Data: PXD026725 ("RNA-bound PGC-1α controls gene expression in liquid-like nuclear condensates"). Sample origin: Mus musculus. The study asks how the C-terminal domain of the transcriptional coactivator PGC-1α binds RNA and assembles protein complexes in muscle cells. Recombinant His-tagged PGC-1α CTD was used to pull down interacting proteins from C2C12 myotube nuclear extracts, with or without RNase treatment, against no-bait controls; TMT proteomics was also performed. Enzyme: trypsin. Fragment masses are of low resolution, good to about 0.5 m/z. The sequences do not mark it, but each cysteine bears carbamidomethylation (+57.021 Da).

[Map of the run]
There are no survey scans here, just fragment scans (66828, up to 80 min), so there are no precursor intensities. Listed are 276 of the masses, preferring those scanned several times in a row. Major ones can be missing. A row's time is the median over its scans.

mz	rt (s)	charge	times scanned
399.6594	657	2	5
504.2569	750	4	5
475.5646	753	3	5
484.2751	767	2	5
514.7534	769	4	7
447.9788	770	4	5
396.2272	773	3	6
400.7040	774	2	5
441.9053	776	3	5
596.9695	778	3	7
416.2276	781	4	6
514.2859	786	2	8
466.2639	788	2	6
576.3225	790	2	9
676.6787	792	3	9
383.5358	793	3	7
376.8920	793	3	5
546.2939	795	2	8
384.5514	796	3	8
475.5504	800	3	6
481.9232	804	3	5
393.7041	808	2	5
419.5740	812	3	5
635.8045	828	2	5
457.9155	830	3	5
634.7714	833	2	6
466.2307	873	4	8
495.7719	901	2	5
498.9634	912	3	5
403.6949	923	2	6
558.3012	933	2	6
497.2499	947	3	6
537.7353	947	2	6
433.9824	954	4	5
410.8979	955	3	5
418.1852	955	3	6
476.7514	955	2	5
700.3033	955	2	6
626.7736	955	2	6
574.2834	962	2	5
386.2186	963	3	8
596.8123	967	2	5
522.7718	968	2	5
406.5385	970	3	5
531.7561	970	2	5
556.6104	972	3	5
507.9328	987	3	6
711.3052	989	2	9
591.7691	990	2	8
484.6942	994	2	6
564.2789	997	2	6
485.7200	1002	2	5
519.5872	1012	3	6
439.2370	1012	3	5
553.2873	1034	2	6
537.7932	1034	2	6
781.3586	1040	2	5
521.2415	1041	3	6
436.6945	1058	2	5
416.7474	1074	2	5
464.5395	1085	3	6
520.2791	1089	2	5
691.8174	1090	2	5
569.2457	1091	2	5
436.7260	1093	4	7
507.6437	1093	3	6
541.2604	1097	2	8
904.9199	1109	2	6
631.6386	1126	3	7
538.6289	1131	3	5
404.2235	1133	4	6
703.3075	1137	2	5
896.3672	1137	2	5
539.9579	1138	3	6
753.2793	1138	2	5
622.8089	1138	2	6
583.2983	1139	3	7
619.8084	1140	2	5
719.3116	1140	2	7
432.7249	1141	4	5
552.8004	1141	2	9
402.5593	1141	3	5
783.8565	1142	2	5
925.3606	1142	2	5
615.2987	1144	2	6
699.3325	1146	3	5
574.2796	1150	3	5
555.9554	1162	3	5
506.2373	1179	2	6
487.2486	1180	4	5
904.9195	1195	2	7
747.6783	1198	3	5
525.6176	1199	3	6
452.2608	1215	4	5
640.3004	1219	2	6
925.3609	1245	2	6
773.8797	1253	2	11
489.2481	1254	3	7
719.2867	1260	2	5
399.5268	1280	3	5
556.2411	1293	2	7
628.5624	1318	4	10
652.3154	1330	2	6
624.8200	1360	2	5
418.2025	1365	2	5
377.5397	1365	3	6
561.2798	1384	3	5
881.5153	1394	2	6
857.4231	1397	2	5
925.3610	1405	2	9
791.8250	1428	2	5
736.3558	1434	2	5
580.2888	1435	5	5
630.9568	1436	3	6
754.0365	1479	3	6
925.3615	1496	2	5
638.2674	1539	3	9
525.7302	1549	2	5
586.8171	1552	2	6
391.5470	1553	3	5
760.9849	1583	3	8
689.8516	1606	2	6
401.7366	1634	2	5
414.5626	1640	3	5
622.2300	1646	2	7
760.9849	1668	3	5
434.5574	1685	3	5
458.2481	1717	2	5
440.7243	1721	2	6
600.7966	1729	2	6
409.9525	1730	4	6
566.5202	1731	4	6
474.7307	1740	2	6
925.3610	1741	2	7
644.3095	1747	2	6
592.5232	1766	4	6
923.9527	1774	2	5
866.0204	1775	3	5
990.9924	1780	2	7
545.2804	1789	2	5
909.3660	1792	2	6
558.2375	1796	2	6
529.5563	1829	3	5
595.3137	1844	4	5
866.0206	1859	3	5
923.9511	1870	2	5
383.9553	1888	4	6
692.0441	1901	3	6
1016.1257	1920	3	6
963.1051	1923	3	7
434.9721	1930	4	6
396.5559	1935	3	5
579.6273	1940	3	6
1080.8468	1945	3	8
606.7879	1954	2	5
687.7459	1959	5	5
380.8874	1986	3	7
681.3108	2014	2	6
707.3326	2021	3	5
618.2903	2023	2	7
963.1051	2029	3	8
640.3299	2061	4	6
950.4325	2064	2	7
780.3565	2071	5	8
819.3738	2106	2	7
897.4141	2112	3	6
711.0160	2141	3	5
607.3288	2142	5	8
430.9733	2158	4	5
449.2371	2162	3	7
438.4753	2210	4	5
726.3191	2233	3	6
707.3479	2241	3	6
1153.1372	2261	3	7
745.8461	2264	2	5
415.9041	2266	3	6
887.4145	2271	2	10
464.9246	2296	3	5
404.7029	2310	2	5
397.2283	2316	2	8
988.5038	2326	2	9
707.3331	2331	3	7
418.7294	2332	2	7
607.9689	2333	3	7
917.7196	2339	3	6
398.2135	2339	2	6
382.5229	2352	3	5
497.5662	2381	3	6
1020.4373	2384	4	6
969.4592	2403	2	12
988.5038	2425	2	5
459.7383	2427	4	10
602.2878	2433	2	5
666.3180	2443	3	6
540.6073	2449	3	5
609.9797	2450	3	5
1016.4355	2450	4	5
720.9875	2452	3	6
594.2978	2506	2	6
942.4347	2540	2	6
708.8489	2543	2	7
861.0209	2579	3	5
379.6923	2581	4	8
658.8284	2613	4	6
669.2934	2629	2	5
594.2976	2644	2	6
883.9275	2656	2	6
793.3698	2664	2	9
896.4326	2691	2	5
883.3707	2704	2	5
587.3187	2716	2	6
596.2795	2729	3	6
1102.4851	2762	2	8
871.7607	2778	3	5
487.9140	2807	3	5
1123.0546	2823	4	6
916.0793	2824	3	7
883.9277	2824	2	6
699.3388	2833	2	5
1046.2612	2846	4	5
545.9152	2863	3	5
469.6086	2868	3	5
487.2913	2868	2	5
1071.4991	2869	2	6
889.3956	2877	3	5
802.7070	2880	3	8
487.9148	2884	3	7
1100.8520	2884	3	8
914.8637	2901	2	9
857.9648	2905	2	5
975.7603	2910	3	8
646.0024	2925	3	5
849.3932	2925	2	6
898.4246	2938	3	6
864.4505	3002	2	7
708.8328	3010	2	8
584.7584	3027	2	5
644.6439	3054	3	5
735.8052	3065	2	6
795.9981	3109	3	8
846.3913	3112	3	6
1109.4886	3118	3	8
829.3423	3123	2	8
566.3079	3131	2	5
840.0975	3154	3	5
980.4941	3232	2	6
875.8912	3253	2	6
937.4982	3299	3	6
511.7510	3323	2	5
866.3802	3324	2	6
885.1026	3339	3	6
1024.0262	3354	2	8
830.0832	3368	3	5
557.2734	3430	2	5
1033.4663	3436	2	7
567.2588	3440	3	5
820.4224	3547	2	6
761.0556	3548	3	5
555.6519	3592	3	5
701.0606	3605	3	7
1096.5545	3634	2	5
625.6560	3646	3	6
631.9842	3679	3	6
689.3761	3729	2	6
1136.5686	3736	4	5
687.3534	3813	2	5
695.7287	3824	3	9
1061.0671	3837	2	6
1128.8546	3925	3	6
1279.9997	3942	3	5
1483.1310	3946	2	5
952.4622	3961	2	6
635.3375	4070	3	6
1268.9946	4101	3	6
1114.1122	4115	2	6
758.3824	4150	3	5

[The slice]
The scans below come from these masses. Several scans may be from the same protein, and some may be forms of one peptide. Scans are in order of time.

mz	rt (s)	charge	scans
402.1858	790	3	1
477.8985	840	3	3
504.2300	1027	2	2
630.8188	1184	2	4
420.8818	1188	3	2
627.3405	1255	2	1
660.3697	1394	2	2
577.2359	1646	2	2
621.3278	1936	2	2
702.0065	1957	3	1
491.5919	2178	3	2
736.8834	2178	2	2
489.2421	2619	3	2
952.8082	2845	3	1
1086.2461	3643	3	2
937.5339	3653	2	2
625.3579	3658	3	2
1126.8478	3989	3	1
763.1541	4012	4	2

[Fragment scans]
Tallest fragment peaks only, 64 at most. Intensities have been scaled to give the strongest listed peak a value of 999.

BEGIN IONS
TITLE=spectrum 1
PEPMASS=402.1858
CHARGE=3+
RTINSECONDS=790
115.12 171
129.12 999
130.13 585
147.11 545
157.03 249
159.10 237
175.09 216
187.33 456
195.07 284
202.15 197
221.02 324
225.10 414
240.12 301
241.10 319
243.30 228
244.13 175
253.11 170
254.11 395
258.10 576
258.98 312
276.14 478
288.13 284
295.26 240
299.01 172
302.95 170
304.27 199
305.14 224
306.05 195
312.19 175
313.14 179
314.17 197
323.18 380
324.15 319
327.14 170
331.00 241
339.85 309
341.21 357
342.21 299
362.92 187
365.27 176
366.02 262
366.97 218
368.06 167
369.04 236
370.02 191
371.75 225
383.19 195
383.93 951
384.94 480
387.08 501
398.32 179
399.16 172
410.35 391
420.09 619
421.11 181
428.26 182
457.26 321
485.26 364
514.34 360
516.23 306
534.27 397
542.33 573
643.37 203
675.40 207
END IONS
Interpretation: RPSSGGEEEEK
Est. probability: 99%
Protein: Cell cycle and apoptosis regulator protein 2 (Ccar2, Q8VDP4)
Ion assignments: 129.12 -> a1 or y1-18; 147.11 -> y1; 243.30 -> b5(2+); 254.11 -> b2; 276.14 -> y2; 341.21 -> b3; 428.26 -> b4; 485.26 -> b5; 534.27 -> y4; 542.33 -> b6

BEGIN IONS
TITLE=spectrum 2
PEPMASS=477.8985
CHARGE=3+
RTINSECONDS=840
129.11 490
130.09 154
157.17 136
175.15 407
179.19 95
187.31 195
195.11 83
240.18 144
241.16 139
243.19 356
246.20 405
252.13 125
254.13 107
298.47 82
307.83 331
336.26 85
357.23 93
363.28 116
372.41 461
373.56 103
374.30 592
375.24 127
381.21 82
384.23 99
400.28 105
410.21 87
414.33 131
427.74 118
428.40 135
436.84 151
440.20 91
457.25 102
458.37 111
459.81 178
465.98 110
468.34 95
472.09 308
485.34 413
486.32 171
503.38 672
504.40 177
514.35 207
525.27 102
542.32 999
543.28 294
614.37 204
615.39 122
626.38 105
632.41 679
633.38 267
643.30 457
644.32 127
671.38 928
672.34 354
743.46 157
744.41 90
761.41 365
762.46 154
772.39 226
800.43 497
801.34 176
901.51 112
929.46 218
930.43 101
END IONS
Against scan 1, the neutral mass is about 227.14 Da heavier. The peaks in common include that scan's b2, b4, b5, b5(2+) and b6. Moved by the same mass: scan 1's y1 to 374.30 (y3 here), y2 to 503.38 (y4 here), y4 to 761.41 (y6 here).
Interpretation: RPSSGGEEEEKAR
Est. probability: 99%
Protein: Cell cycle and apoptosis regulator protein 2 (Ccar2, Q8VDP4)
Ion assignments: 129.11 -> a1; 157.17 -> y1-18; 175.15 -> y1; 243.19 -> b5(2+); 246.20 -> y2; 254.13 -> b2; 336.26 -> b7(2+); 374.30 -> y3; 375.24 -> y3+i; 381.21 -> y6(2+); 400.28 -> a4; 428.40 -> b4; 472.09 -> precursor-18(3+); 485.34 -> b5; 503.38 -> y4; 504.40 -> y4+i; 542.32 -> b6; 543.28 -> b6+i; 614.37 -> y5-18; 632.41 -> y5; 633.38 -> y5+i; 671.38 -> b7; 672.34 -> b7+i; 761.41 -> y6; 762.46 -> y6+i; 800.43 -> b8; 801.34 -> b8+i; 929.46 -> b9; 930.43 -> b9+i

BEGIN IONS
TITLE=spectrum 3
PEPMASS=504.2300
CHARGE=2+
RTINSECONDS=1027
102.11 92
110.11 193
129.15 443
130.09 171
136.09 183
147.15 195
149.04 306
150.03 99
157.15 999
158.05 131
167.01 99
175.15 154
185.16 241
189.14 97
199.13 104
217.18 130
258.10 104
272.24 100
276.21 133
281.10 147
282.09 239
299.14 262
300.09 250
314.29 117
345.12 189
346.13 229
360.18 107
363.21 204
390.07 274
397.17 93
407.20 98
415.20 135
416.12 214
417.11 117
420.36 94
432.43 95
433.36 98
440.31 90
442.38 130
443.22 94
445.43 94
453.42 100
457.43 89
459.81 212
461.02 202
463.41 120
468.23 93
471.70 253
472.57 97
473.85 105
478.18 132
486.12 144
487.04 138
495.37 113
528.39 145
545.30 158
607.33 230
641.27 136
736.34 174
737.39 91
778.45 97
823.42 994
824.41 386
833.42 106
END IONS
Interpretation: ALSEEDSEK
Est. probability: 99%
Protein: Zinc fingers and homeoboxes protein 2 (Zhx2, Q8C0C0)
Ion assignments: 129.15 -> y1-18; 147.15 -> y1; 157.15 -> a2; 185.16 -> b2; 272.24 -> b3; 276.21 -> y2; 363.21 -> y3; 478.18 -> y4; 495.37 -> precursor-18(2+); 607.33 -> y5; 736.34 -> y6; 737.39 -> y6+i; 823.42 -> y7; 824.41 -> y7+i

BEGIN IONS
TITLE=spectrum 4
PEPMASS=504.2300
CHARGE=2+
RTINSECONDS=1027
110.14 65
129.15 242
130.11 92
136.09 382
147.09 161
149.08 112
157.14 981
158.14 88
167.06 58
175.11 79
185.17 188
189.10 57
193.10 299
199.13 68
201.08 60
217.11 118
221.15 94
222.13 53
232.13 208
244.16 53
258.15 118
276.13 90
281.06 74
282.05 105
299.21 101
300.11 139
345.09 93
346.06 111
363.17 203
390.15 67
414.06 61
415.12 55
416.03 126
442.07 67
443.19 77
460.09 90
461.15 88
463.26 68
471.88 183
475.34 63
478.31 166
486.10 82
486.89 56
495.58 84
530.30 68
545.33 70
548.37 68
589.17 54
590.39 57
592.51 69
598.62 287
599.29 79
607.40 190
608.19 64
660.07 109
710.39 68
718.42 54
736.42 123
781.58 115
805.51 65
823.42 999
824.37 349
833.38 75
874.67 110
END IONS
Same precursor as scan 3 and at about the same time. The peaks in common include scan 3's b2, y1, y2, y3, y4, y5, y6 and y7.
Interpretation: ALSEEDSEK
Est. probability: 99%
Protein: Zinc fingers and homeoboxes protein 2 (Zhx2, Q8C0C0)
Ion assignments: 129.15 -> y1-18; 147.09 -> y1; 157.14 -> a2; 167.06 -> b2-18; 185.17 -> b2; 244.16 -> a3; 258.15 -> y2-18; 276.13 -> y2; 363.17 -> y3; 478.31 -> y4; 495.58 -> precursor-18(2+); 530.30 -> b5; 590.39 -> y5-17; 607.40 -> y5; 718.42 -> y6-18; 736.42 -> y6; 805.51 -> y7-18; 823.42 -> y7; 824.37 -> y7+i

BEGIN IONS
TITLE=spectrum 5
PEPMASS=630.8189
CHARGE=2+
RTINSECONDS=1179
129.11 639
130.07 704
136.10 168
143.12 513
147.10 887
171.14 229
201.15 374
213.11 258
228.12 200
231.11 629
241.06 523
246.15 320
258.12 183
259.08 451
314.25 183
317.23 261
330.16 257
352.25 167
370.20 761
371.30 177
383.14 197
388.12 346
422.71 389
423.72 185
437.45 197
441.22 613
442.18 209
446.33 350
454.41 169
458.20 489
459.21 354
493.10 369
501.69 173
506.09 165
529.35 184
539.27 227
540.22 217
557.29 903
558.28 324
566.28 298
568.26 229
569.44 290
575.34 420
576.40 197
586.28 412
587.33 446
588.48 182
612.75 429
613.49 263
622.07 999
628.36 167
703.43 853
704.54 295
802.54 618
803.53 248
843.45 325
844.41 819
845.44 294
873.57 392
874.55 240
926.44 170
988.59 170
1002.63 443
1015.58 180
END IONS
Interpretation: EEEAVKEEAVK
Est. probability: 99%
Protein: Cell cycle and apoptosis regulator protein 2 (Ccar2, Q8VDP4)
Ion assignments: 129.11 -> y1-18; 147.10 -> y1; 228.12 -> y2-18; 231.11 -> a2; 241.06 -> b2-18; 246.15 -> y2; 259.08 -> b2; 317.23 -> y3; 352.25 -> y6(2+); 370.20 -> b3-18; 371.30 -> b3-18+i; 388.12 -> b3; 437.45 -> y8(2+); 441.22 -> b4-18; 442.18 -> b4-18+i; 446.33 -> y4; 566.28 -> y10(2+); 575.34 -> y5; 576.40 -> y5+i; 622.07 -> precursor-18(2+); 703.43 -> y6; 704.54 -> y6+i; 802.54 -> y7; 803.53 -> y7+i; 873.57 -> y8; 874.55 -> y8+i; 926.44 -> b8-18; 1002.63 -> y9; 1015.58 -> b9

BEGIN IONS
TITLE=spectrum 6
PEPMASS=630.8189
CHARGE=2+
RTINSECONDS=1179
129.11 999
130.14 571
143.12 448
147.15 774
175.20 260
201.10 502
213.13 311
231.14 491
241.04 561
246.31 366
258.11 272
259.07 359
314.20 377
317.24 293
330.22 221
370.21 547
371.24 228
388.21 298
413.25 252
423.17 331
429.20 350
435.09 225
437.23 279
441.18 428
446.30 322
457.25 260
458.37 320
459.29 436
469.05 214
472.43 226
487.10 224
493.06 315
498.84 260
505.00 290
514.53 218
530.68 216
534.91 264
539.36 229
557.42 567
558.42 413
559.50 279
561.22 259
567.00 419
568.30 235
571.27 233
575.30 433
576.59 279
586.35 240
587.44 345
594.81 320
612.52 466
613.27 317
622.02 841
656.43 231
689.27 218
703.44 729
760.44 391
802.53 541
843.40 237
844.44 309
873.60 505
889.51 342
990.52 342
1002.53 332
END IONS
The same precursor as scan 5 and at about the same time. Recurring here: that scan's y3, y4, y5, y6, y7, y8, y8(2+) and y9.
Interpretation: EEEAVKEEAVK
Est. probability: 99%
Protein: Cell cycle and apoptosis regulator protein 2 (Ccar2, Q8VDP4)
Ion assignments: 129.11 -> y1-18; 147.15 -> y1; 231.14 -> a2; 241.04 -> b2-18; 246.31 -> y2; 259.07 -> b2; 317.24 -> y3; 370.21 -> b3-18; 388.21 -> b3; 437.23 -> y8(2+); 441.18 -> b4-18; 446.30 -> y4; 459.29 -> b4; 575.30 -> y5; 622.02 -> precursor-18(2+); 703.44 -> y6; 802.53 -> y7; 873.60 -> y8; 1002.53 -> y9

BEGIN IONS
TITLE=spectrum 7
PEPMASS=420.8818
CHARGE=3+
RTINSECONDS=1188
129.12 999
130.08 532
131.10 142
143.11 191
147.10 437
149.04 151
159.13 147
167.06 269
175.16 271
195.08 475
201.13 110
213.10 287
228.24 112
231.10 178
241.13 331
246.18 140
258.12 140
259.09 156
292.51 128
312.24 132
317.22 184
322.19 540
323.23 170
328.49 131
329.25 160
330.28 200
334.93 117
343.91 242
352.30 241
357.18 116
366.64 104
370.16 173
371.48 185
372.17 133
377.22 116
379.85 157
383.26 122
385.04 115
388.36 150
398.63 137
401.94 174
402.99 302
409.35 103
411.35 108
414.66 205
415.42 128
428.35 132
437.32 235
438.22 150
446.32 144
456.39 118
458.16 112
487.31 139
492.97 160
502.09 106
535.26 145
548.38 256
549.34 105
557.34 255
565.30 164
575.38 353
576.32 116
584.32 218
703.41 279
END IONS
The same neutral mass as scan 5, at another charge and at about the same time. The peaks in common include scan 5's y1, y2, y3, y4, y5, y6, y6(2+) and y8(2+).
Interpretation: EEEAVKEEAVK
Est. probability: 99%
Protein: Cell cycle and apoptosis regulator protein 2 (Ccar2, Q8VDP4)
Ion assignments: 129.12 -> y1-18; 147.10 -> y1; 231.10 -> a2; 241.13 -> b2-18; 246.18 -> y2; 259.09 -> b2; 317.22 -> y3; 352.30 -> y6(2+); 370.16 -> b3-18; 401.94 -> y7(2+); 437.32 -> y8(2+); 446.32 -> y4; 502.09 -> y9(2+); 575.38 -> y5; 576.32 -> y5+i; 703.41 -> y6

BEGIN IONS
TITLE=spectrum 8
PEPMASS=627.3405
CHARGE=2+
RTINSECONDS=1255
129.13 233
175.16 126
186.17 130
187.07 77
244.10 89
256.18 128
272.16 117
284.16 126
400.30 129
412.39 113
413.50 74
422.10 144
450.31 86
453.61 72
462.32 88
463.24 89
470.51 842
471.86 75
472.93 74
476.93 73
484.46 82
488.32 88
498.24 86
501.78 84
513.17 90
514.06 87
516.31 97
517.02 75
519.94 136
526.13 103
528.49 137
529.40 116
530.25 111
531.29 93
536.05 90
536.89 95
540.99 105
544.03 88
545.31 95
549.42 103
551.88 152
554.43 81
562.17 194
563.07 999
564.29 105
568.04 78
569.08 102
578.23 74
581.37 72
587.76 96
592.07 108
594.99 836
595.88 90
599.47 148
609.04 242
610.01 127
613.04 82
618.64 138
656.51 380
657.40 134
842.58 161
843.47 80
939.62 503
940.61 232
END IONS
Interpretation: AGGEPWGAKKPR
Est. probability: 99%
Protein: Cell cycle and apoptosis regulator protein 2 (Ccar2, Q8VDP4)
Ion assignments: 129.13 -> b2; 175.16 -> y1; 186.17 -> b3; 272.16 -> y2; 400.30 -> y3; 412.39 -> b5; 470.51 -> y8(2+); 528.49 -> y4; 592.07 -> y11(2+); 599.47 -> y5; 618.64 -> precursor-18(2+); 656.51 -> y6; 657.40 -> y6+i; 842.58 -> y7; 843.47 -> y7+i; 939.62 -> y8; 940.61 -> y8+i

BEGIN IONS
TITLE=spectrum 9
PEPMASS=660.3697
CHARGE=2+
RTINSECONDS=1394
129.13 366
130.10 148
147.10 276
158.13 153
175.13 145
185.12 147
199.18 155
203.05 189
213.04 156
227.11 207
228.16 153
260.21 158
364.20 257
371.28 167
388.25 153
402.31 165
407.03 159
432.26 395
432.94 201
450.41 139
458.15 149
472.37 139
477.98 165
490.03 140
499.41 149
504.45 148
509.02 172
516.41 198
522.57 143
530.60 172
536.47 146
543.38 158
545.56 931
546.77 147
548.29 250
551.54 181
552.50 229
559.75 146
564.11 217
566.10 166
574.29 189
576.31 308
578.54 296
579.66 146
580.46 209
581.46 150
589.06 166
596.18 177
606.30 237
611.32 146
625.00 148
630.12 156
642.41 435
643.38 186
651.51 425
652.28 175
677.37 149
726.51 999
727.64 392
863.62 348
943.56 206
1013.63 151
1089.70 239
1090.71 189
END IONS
Interpretation: ETPEHPLKQLK
Est. probability: 99%
Protein: Cell cycle and apoptosis regulator protein 2 (Ccar2, Q8VDP4)
Ion assignments: 129.13 -> y1-18; 147.10 -> y1; 203.05 -> a2; 213.04 -> b2-18; 260.21 -> y2; 371.28 -> y3-17; 388.25 -> y3; 432.26 -> y7(2+); 499.41 -> y4-17; 516.41 -> y4; 545.56 -> y9(2+); 576.31 -> b5-18; 651.51 -> precursor-18(2+); 726.51 -> y6; 727.64 -> y6+i; 863.62 -> y7; 1089.70 -> y9; 1090.71 -> y9+i

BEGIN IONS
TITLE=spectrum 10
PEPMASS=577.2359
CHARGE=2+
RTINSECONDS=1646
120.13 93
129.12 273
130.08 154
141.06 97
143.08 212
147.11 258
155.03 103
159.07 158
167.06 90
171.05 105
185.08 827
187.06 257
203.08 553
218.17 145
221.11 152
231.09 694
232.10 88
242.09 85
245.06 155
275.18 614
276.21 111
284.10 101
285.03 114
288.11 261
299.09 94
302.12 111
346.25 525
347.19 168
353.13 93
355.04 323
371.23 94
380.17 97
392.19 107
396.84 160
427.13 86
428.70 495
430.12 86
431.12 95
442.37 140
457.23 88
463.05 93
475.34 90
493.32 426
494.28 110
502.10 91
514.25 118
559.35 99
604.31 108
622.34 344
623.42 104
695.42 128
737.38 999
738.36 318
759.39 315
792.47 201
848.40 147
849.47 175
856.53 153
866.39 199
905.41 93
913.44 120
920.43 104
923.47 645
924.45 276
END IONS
Interpretation: DDGEDEFAGAK
Est. probability: 99%
Protein: Cell cycle and apoptosis regulator protein 2 (Ccar2, Q8VDP4)
Ion assignments: 120.13 -> imm(F); 129.12 -> y1-18; 147.11 -> y1; 203.08 -> a2; 218.17 -> y2; 231.09 -> b2; 275.18 -> y3; 288.11 -> b3; 346.25 -> y4; 493.32 -> y5; 494.28 -> y5+i; 514.25 -> b5-18; 604.31 -> y6-18; 622.34 -> y6; 623.42 -> y6+i; 737.38 -> y7; 738.36 -> y7+i; 848.40 -> y8-18; 866.39 -> y8; 905.41 -> y9-18; 923.47 -> y9; 924.45 -> y9+i

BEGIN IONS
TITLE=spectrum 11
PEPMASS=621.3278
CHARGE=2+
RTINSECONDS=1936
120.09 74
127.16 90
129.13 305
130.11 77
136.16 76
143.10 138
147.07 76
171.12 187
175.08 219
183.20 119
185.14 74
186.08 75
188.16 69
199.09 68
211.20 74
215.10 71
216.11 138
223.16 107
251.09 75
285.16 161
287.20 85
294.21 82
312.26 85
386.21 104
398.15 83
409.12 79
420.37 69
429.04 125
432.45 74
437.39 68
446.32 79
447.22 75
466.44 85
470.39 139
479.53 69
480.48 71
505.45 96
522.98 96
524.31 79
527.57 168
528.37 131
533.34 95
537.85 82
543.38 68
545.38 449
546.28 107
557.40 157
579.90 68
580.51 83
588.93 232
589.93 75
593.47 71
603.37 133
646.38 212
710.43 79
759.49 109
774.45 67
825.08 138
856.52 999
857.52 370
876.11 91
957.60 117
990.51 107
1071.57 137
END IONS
Interpretation: VANTPLTPASDR
Est. probability: 99%
Protein: Zinc fingers and homeoboxes protein 2 (Zhx2, Q8C0C0)
Ion assignments: 143.10 -> a2; 171.12 -> b2; 175.08 -> y1; 285.16 -> b3; 386.21 -> b4; 429.04 -> y8(2+); 479.53 -> y9(2+); 545.38 -> y5; 546.28 -> y5+i; 646.38 -> y6; 759.49 -> y7; 856.52 -> y8; 857.52 -> y8+i; 957.60 -> y9; 1071.57 -> y10

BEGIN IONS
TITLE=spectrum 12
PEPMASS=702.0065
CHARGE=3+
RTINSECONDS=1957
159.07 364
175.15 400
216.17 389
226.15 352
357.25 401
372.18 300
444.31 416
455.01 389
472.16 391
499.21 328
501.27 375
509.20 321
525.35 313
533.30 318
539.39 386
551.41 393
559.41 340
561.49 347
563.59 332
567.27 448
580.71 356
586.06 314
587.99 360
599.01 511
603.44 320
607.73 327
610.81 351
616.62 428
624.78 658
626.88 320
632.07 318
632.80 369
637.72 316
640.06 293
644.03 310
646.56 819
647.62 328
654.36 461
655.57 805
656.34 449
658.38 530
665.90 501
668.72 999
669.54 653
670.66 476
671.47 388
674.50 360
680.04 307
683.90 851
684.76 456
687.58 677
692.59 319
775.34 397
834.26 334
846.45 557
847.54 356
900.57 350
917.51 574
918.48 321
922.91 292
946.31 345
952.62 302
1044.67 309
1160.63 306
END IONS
Interpretation: VSKDEVQNEGTAAESDSPLK
Est. probability: 99%
Protein: Cell cycle and apoptosis regulator protein 2 (Ccar2, Q8VDP4)
Ion assignments: 159.07 -> a2; 357.25 -> y3; 444.31 -> y4; 559.41 -> y5; 640.06 -> y18(3+); 658.38 -> b6; 775.34 -> y7; 846.45 -> y8; 847.54 -> y8+i; 917.51 -> y9; 918.48 -> y9+i; 922.91 -> b18(2+)

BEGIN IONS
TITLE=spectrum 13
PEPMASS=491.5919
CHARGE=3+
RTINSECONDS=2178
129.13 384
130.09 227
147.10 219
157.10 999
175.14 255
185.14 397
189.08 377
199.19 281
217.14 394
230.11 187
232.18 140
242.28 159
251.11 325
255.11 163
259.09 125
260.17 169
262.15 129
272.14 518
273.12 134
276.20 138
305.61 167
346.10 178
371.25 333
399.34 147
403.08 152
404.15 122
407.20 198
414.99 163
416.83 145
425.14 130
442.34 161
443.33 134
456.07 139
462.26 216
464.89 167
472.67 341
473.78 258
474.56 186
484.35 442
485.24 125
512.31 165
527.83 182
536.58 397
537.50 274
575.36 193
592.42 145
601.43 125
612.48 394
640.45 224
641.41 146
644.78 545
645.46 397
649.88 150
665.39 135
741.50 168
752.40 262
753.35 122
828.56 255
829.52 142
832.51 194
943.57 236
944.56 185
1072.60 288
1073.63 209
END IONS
Against scan 3, the neutral mass is about 465.31 Da heavier. The peaks in common include that scan's b2. Moved by the same mass: scan 3's y1 to 612.48 (y5 here), y2 to 741.50 (y6 here), y3 to 828.56 (y7 here), y4 to 943.57 (y8 here), y5 to 1072.60 (y9 here).
Interpretation: ALSEEDSEKLVPR
Est. probability: 99%
Protein: Zinc fingers and homeoboxes protein 2 (Zhx2, Q8C0C0)
Ion assignments: 157.10 -> y1-18 or a2; 175.14 -> y1; 185.14 -> b2; 272.14 -> b3 or y2; 371.25 -> y3; 414.99 -> y7(2+); 472.67 -> y8(2+); 484.35 -> y4; 485.24 -> y4+i; 512.31 -> b5-18; 536.58 -> y9(2+); 592.42 -> b11-18(2+) or y10-18(2+); 601.43 -> b11(2+) or y10(2+); 612.48 -> y5; 644.78 -> y11(2+); 649.88 -> b12(2+); 741.50 -> y6; 828.56 -> y7; 829.52 -> y7+i; 943.57 -> y8; 1072.60 -> y9; 1073.63 -> y9+i

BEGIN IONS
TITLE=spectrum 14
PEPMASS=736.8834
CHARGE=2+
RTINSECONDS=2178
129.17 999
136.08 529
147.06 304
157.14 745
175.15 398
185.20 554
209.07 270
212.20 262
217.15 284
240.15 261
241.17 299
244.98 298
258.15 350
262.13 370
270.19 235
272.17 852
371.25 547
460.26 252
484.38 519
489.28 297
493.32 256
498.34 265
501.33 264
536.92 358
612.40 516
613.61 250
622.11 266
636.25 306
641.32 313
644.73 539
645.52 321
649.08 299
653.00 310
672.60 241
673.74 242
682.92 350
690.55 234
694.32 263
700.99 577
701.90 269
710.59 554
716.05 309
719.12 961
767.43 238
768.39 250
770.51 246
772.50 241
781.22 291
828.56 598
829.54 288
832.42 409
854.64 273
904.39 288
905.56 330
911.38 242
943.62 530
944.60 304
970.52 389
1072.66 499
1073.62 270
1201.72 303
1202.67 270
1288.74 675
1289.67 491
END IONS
The same neutral mass as scan 13, at another charge and at about the same time. The peaks in common include scan 13's y1, y3, y4, y5, y7, y8, y9 and y9(2+).
Interpretation: ALSEEDSEKLVPR
Est. probability: 99%
Protein: Zinc fingers and homeoboxes protein 2 (Zhx2, Q8C0C0)
Ion assignments: 157.14 -> a2; 175.15 -> y1; 185.20 -> b2; 272.17 -> b3 or y2; 371.25 -> y3; 484.38 -> y4; 536.92 -> y9(2+); 612.40 -> y5; 828.56 -> y7; 829.54 -> y7+i; 943.62 -> y8; 944.60 -> y8+i; 1072.66 -> y9; 1073.62 -> y9+i; 1201.72 -> y10; 1202.67 -> y10+i; 1288.74 -> y11; 1289.67 -> y11+i

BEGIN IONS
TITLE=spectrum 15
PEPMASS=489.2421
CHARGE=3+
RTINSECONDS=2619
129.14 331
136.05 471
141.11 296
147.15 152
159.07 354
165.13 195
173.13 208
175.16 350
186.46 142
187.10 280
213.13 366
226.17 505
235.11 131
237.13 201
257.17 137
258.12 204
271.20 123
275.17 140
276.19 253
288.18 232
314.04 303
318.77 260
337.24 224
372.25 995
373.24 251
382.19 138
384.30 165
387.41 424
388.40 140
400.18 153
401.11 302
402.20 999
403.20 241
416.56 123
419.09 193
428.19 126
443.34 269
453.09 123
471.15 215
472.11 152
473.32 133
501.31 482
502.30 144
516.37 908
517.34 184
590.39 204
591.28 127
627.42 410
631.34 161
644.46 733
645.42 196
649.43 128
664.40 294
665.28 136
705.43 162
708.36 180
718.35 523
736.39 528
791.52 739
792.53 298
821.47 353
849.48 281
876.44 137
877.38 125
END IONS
Interpretation: TYHVYPDFAPQK
Est. probability: 99%
Protein: Zinc fingers and homeoboxes protein 2 (Zhx2, Q8C0C0)
Ion assignments: 129.14 -> y1-18; 136.05 -> imm(Y); 147.15 -> y1; 237.13 -> a2; 257.17 -> y2-18; 275.17 -> y2; 372.25 -> y3; 373.24 -> y3+i; 402.20 -> b3; 403.20 -> b3+i; 443.34 -> y4; 501.31 -> b4; 502.30 -> b4+i; 590.39 -> y5; 664.40 -> b5; 665.28 -> b5+i; 705.43 -> y6; 876.44 -> b7

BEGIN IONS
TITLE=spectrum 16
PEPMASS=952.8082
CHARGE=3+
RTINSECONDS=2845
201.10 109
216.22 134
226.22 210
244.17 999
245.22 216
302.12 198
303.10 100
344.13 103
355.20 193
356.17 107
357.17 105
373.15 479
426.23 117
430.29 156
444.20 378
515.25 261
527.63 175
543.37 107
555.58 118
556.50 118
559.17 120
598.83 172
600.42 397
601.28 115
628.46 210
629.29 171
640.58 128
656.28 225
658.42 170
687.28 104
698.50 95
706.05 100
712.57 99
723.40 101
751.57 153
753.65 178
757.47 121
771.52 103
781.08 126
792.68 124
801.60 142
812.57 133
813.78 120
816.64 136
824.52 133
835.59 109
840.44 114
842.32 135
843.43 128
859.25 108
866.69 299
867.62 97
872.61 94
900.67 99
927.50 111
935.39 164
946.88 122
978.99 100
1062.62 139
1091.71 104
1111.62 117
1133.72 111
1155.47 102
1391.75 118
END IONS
Interpretation: VSKDEVQNEGTAAESDSPLKEDGLLPK
Est. probability: 99%
Protein: Cell cycle and apoptosis regulator protein 2 (Ccar2, Q8VDP4)
Ion assignments: 226.22 -> y2-18; 244.17 -> y2; 430.29 -> b4; 515.25 -> b9(2+); 555.58 -> y10(2+); 559.17 -> b5; 658.42 -> b6; 771.52 -> y7; 835.59 -> y16(2+); 900.67 -> b8; 946.88 -> precursor-18(3+); 978.99 -> y19(2+)

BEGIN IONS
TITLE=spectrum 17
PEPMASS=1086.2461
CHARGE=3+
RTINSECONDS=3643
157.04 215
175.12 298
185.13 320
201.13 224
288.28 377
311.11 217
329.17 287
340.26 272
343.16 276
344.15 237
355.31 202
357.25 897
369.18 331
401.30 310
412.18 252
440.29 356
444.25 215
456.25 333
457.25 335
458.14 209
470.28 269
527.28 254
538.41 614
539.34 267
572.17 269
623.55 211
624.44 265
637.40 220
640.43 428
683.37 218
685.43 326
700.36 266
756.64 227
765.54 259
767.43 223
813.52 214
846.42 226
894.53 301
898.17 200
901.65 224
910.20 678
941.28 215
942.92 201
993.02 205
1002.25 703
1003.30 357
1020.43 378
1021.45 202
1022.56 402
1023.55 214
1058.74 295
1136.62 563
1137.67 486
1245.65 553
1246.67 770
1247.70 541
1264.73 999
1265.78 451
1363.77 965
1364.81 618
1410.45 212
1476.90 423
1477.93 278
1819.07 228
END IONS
Interpretation: LDQLSGAQLAGSLPSPSSAIVQNQEQVHLLR
Est. probability: 99%
Protein: Zinc fingers and homeoboxes protein 2 (Zhx2, Q8C0C0)
Ion assignments: 175.12 -> y1; 201.13 -> a2 or y3(2+); 288.28 -> y2; 329.17 -> a3; 340.26 -> b3-17; 357.25 -> b3; 401.30 -> y3; 470.28 -> b4; 538.41 -> y4; 637.40 -> y5; 685.43 -> b7; 765.54 -> y6; 813.52 -> b8; 846.42 -> b18-18(2+); 894.53 -> y7; 910.20 -> y16(2+); 993.02 -> y18-18(2+); 1002.25 -> y18(2+); 1022.56 -> y8; 1023.55 -> y8+i; 1058.74 -> y19(2+); 1136.62 -> y9; 1137.67 -> y9+i; 1246.67 -> b25(2+); 1264.73 -> y10; 1265.78 -> y10+i; 1363.77 -> y11; 1364.81 -> y11+i; 1476.90 -> y12; 1477.93 -> y12+i; 1819.07 -> y16

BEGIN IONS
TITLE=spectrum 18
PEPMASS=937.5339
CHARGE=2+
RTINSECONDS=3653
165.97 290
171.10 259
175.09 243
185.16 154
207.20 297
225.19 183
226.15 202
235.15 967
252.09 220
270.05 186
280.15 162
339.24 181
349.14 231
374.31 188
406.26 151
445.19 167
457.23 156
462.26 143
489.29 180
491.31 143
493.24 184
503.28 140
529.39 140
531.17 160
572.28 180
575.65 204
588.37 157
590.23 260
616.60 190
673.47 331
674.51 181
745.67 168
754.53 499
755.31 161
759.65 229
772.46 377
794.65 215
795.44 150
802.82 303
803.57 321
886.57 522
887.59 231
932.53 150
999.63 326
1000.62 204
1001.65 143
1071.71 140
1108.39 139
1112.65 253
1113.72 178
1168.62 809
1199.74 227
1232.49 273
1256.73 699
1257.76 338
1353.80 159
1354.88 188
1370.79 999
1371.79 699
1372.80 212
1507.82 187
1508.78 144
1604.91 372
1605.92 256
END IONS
Interpretation: GLVPHNGSLINVGSLLQR
Est. probability: 99%
Protein: Cell cycle and apoptosis regulator protein 2 (Ccar2, Q8VDP4)
Ion assignments: 171.10 -> b2; 175.09 -> y1; 252.09 -> b3-18; 270.05 -> b3; 339.24 -> a4; 349.14 -> b4-18; 491.31 -> y9-18(2+); 529.39 -> y4; 673.47 -> y6; 674.51 -> y6+i; 754.53 -> y14(2+); 772.46 -> y7; 802.82 -> y15(2+); 886.57 -> y8; 887.59 -> y8+i; 999.63 -> y9; 1000.62 -> y9+i; 1112.65 -> y10; 1113.72 -> y10+i; 1199.74 -> y11; 1256.73 -> y12; 1257.76 -> y12+i; 1353.80 -> y13-17; 1370.79 -> y13; 1371.79 -> y13+i; 1507.82 -> y14; 1508.78 -> y14+i; 1604.91 -> y15; 1605.92 -> y15+i

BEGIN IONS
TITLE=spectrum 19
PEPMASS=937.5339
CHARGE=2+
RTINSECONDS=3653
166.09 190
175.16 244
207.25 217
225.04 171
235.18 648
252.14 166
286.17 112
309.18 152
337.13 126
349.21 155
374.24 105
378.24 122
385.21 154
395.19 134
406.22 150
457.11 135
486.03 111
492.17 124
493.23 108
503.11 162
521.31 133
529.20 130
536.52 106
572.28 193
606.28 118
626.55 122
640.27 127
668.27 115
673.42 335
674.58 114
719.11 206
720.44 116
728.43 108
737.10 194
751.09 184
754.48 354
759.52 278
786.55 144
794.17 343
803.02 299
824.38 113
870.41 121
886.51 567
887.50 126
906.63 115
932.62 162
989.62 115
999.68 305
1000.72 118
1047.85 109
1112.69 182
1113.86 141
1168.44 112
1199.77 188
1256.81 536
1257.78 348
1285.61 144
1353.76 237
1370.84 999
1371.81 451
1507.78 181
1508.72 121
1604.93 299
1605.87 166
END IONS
Same precursor as scan 18 and at about the same time. The peaks in common include that scan's y10, y11, y12, y13, y14, y14(2+), y15 and y15(2+).
Interpretation: GLVPHNGSLINVGSLLQR
Est. probability: 99%
Protein: Cell cycle and apoptosis regulator protein 2 (Ccar2, Q8VDP4)
Ion assignments: 175.16 -> y1; 252.14 -> b3-18; 286.17 -> y2-17; 349.21 -> b4-18; 673.42 -> y6; 674.58 -> y6+i; 754.48 -> y14(2+); 786.55 -> b16(2+); 794.17 -> y15-18(2+); 803.02 -> y15(2+); 886.51 -> y8; 887.50 -> y8+i; 999.68 -> y9; 1000.72 -> y9+i; 1112.69 -> y10; 1113.86 -> y10+i; 1199.77 -> y11; 1256.81 -> y12; 1257.78 -> y12+i; 1353.76 -> y13-17; 1370.84 -> y13; 1371.81 -> y13+i; 1507.78 -> y14; 1508.72 -> y14+i; 1604.93 -> y15; 1605.87 -> y15+i

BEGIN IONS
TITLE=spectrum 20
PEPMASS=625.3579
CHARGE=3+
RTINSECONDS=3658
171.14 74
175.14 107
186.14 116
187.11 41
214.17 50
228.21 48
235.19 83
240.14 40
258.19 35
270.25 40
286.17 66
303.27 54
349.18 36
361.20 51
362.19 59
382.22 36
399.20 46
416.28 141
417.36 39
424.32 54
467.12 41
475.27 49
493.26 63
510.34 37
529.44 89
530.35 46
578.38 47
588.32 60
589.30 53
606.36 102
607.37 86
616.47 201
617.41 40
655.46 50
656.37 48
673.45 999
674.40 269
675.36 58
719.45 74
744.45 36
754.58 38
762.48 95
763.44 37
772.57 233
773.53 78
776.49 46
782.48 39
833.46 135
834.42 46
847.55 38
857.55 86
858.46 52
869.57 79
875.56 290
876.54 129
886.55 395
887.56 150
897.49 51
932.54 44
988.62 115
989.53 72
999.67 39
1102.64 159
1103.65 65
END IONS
Same neutral mass as scan 18, at another charge and at about the same time. Recurring here: scan 18's b2, b3, y1, y4, y6, y7, y8 and y9.
Interpretation: GLVPHNGSLINVGSLLQR
Est. probability: 99%
Protein: Cell cycle and apoptosis regulator protein 2 (Ccar2, Q8VDP4)
Ion assignments: 171.14 -> b2; 175.14 -> y1; 270.25 -> b3; 286.17 -> y2-17; 303.27 -> y2; 416.28 -> y3; 417.36 -> y3+i; 529.44 -> y4; 606.36 -> y17(3+); 616.47 -> y5; 617.41 -> y5+i; 655.46 -> y6-18; 673.45 -> y6; 674.40 -> y6+i; 744.45 -> b8-18; 762.48 -> b8; 763.44 -> b8+i; 772.57 -> y7; 773.53 -> y7+i; 857.55 -> b9-18; 869.57 -> y8-17; 875.56 -> b9; 876.54 -> b9+i; 886.55 -> y8; 887.56 -> y8+i; 988.62 -> b10; 989.53 -> b10+i; 999.67 -> y9; 1102.64 -> b11; 1103.65 -> b11+i

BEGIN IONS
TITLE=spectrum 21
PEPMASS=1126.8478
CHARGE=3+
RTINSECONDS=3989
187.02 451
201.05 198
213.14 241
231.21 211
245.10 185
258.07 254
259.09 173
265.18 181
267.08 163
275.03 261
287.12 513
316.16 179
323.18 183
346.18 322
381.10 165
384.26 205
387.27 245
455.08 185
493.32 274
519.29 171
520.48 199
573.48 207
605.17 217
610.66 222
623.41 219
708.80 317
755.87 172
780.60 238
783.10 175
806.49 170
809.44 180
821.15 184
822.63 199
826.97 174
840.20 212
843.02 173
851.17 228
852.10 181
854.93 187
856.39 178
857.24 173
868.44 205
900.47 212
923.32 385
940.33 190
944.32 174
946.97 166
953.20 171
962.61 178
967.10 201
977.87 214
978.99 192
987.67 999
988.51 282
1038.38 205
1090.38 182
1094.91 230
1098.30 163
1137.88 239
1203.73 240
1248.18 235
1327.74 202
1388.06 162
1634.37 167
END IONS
Against scan 10, this peptide measures about 2225.06 Da heavier. Recurring here: scan 10's y3, y4, y5 and y9.
Interpretation: GEAAEDLCEMALDPDLLLLRDDGEDEFAGAK
Est. probability: 90%
Protein: Cell cycle and apoptosis regulator protein 2 (Ccar2, Q8VDP4)
Ion assignments: 187.02 -> b2; 201.05 -> y2-17; 258.07 -> b3; 275.03 -> y3; 287.12 -> b6(2+); 346.18 -> y4; 493.32 -> y5; 809.44 -> b15(2+); 923.32 -> y9; 987.67 -> y18(2+); 1038.38 -> y10; 1248.18 -> b23-18(2+)

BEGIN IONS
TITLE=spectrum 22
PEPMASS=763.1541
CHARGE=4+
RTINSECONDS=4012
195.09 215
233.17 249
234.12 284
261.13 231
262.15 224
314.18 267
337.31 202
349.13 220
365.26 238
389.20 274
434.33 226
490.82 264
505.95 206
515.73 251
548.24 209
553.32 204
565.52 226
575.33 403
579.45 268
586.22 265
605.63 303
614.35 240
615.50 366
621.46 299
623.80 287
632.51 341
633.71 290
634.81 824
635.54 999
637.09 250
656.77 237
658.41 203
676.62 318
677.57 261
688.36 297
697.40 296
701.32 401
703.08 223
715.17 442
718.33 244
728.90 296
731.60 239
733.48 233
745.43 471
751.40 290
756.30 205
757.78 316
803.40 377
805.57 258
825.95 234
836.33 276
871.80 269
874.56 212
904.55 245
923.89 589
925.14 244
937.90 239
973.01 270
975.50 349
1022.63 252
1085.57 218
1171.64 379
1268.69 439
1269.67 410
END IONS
Interpretation: NFSGAASTSLLGPPPGLLTPPVATDLSQNAR
Est. probability: 90%
Protein: Cell cycle and apoptosis regulator protein 2 (Ccar2, Q8VDP4)
Ion assignments: 234.12 -> a2; 349.13 -> b3; 389.20 -> b4-17; 548.24 -> b6; 575.33 -> y5; 634.81 -> y12(2+); 688.36 -> y6; 718.33 -> b8-18; 803.40 -> y7; 904.55 -> y8; 923.89 -> y18(2+); 973.01 -> y19(2+); 975.50 -> y9; 1171.64 -> y11; 1268.69 -> y12; 1269.67 -> y12+i

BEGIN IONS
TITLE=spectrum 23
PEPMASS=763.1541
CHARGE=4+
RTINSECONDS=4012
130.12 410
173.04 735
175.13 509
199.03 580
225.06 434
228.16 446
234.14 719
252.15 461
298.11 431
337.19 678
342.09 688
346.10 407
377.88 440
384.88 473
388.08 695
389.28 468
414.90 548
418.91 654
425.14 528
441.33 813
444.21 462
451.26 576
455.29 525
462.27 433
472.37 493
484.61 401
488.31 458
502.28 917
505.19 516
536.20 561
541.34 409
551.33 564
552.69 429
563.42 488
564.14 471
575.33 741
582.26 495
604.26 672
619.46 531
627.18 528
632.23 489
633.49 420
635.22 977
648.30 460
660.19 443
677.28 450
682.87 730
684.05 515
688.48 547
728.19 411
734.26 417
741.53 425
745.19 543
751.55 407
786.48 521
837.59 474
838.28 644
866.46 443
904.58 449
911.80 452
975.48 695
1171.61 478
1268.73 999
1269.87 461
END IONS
The same precursor as scan 22 and at about the same time. Recurring here: that scan's y5, y6, y8, y9, y11 and y12.
Interpretation: NFSGAASTSLLGPPPGLLTPPVATDLSQNAR
Est. probability: 90%
Protein: Cell cycle and apoptosis regulator protein 2 (Ccar2, Q8VDP4)
Ion assignments: 175.13 -> y1; 228.16 -> y2-18; 234.14 -> a2; 488.31 -> y4; 575.33 -> y5; 635.22 -> b7; 688.48 -> y6; 728.19 -> b16(2+); 904.58 -> y8; 975.48 -> y9; 1171.61 -> y11; 1268.73 -> y12; 1269.87 -> y12+i

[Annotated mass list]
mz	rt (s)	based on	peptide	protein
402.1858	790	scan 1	RPSSGGEEEEK	Ccar2
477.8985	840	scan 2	RPSSGGEEEEKAR	Ccar2
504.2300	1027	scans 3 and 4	ALSEEDSEK	Zhx2
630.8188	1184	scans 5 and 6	EEEAVKEEAVK	Ccar2
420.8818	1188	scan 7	EEEAVKEEAVK	Ccar2
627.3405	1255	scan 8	AGGEPWGAKKPR	Ccar2
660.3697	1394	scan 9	ETPEHPLKQLK	Ccar2
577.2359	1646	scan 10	DDGEDEFAGAK	Ccar2
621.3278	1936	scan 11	VANTPLTPASDR	Zhx2
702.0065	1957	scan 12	VSKDEVQNEGTAAESDSPLK	Ccar2
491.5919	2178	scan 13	ALSEEDSEKLVPR	Zhx2
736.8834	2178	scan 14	ALSEEDSEKLVPR	Zhx2
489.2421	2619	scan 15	TYHVYPDFAPQK	Zhx2
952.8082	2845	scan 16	VSKDEVQNEGTAAESDSPLKEDGLLPK	Ccar2
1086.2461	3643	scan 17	LDQLSGAQLAGSLPSPSSAIVQNQEQVHLLR	Zhx2
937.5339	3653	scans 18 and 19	GLVPHNGSLINVGSLLQR	Ccar2
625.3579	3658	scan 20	GLVPHNGSLINVGSLLQR	Ccar2
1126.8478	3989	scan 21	GEAAEDLCEMALDPDLLLLRDDGEDEFAGAK	Ccar2
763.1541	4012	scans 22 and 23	NFSGAASTSLLGPPPGLLTPPVATDLSQNAR	Ccar2

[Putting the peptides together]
- Scans 1, 2, 5, 6, 7, 8, 9, 10, 12, 16, 18, 19, 20, 21, 22 and 23: 11 peptides of Cell cycle and apoptosis regulator protein 2 (Ccar2, Q8VDP4). These scans cover residues 17-47, 207-218, 337-347, 585-666 and 800-817 of its 922 residues.
- Scans 3, 4, 11, 13, 14, 15 and 17: 5 peptides of Zinc fingers and homeoboxes protein 2 (Zhx2, Q8C0C0). These scans cover residues 433-444, 521-532, 614-644 and 736-748 of its 836 residues.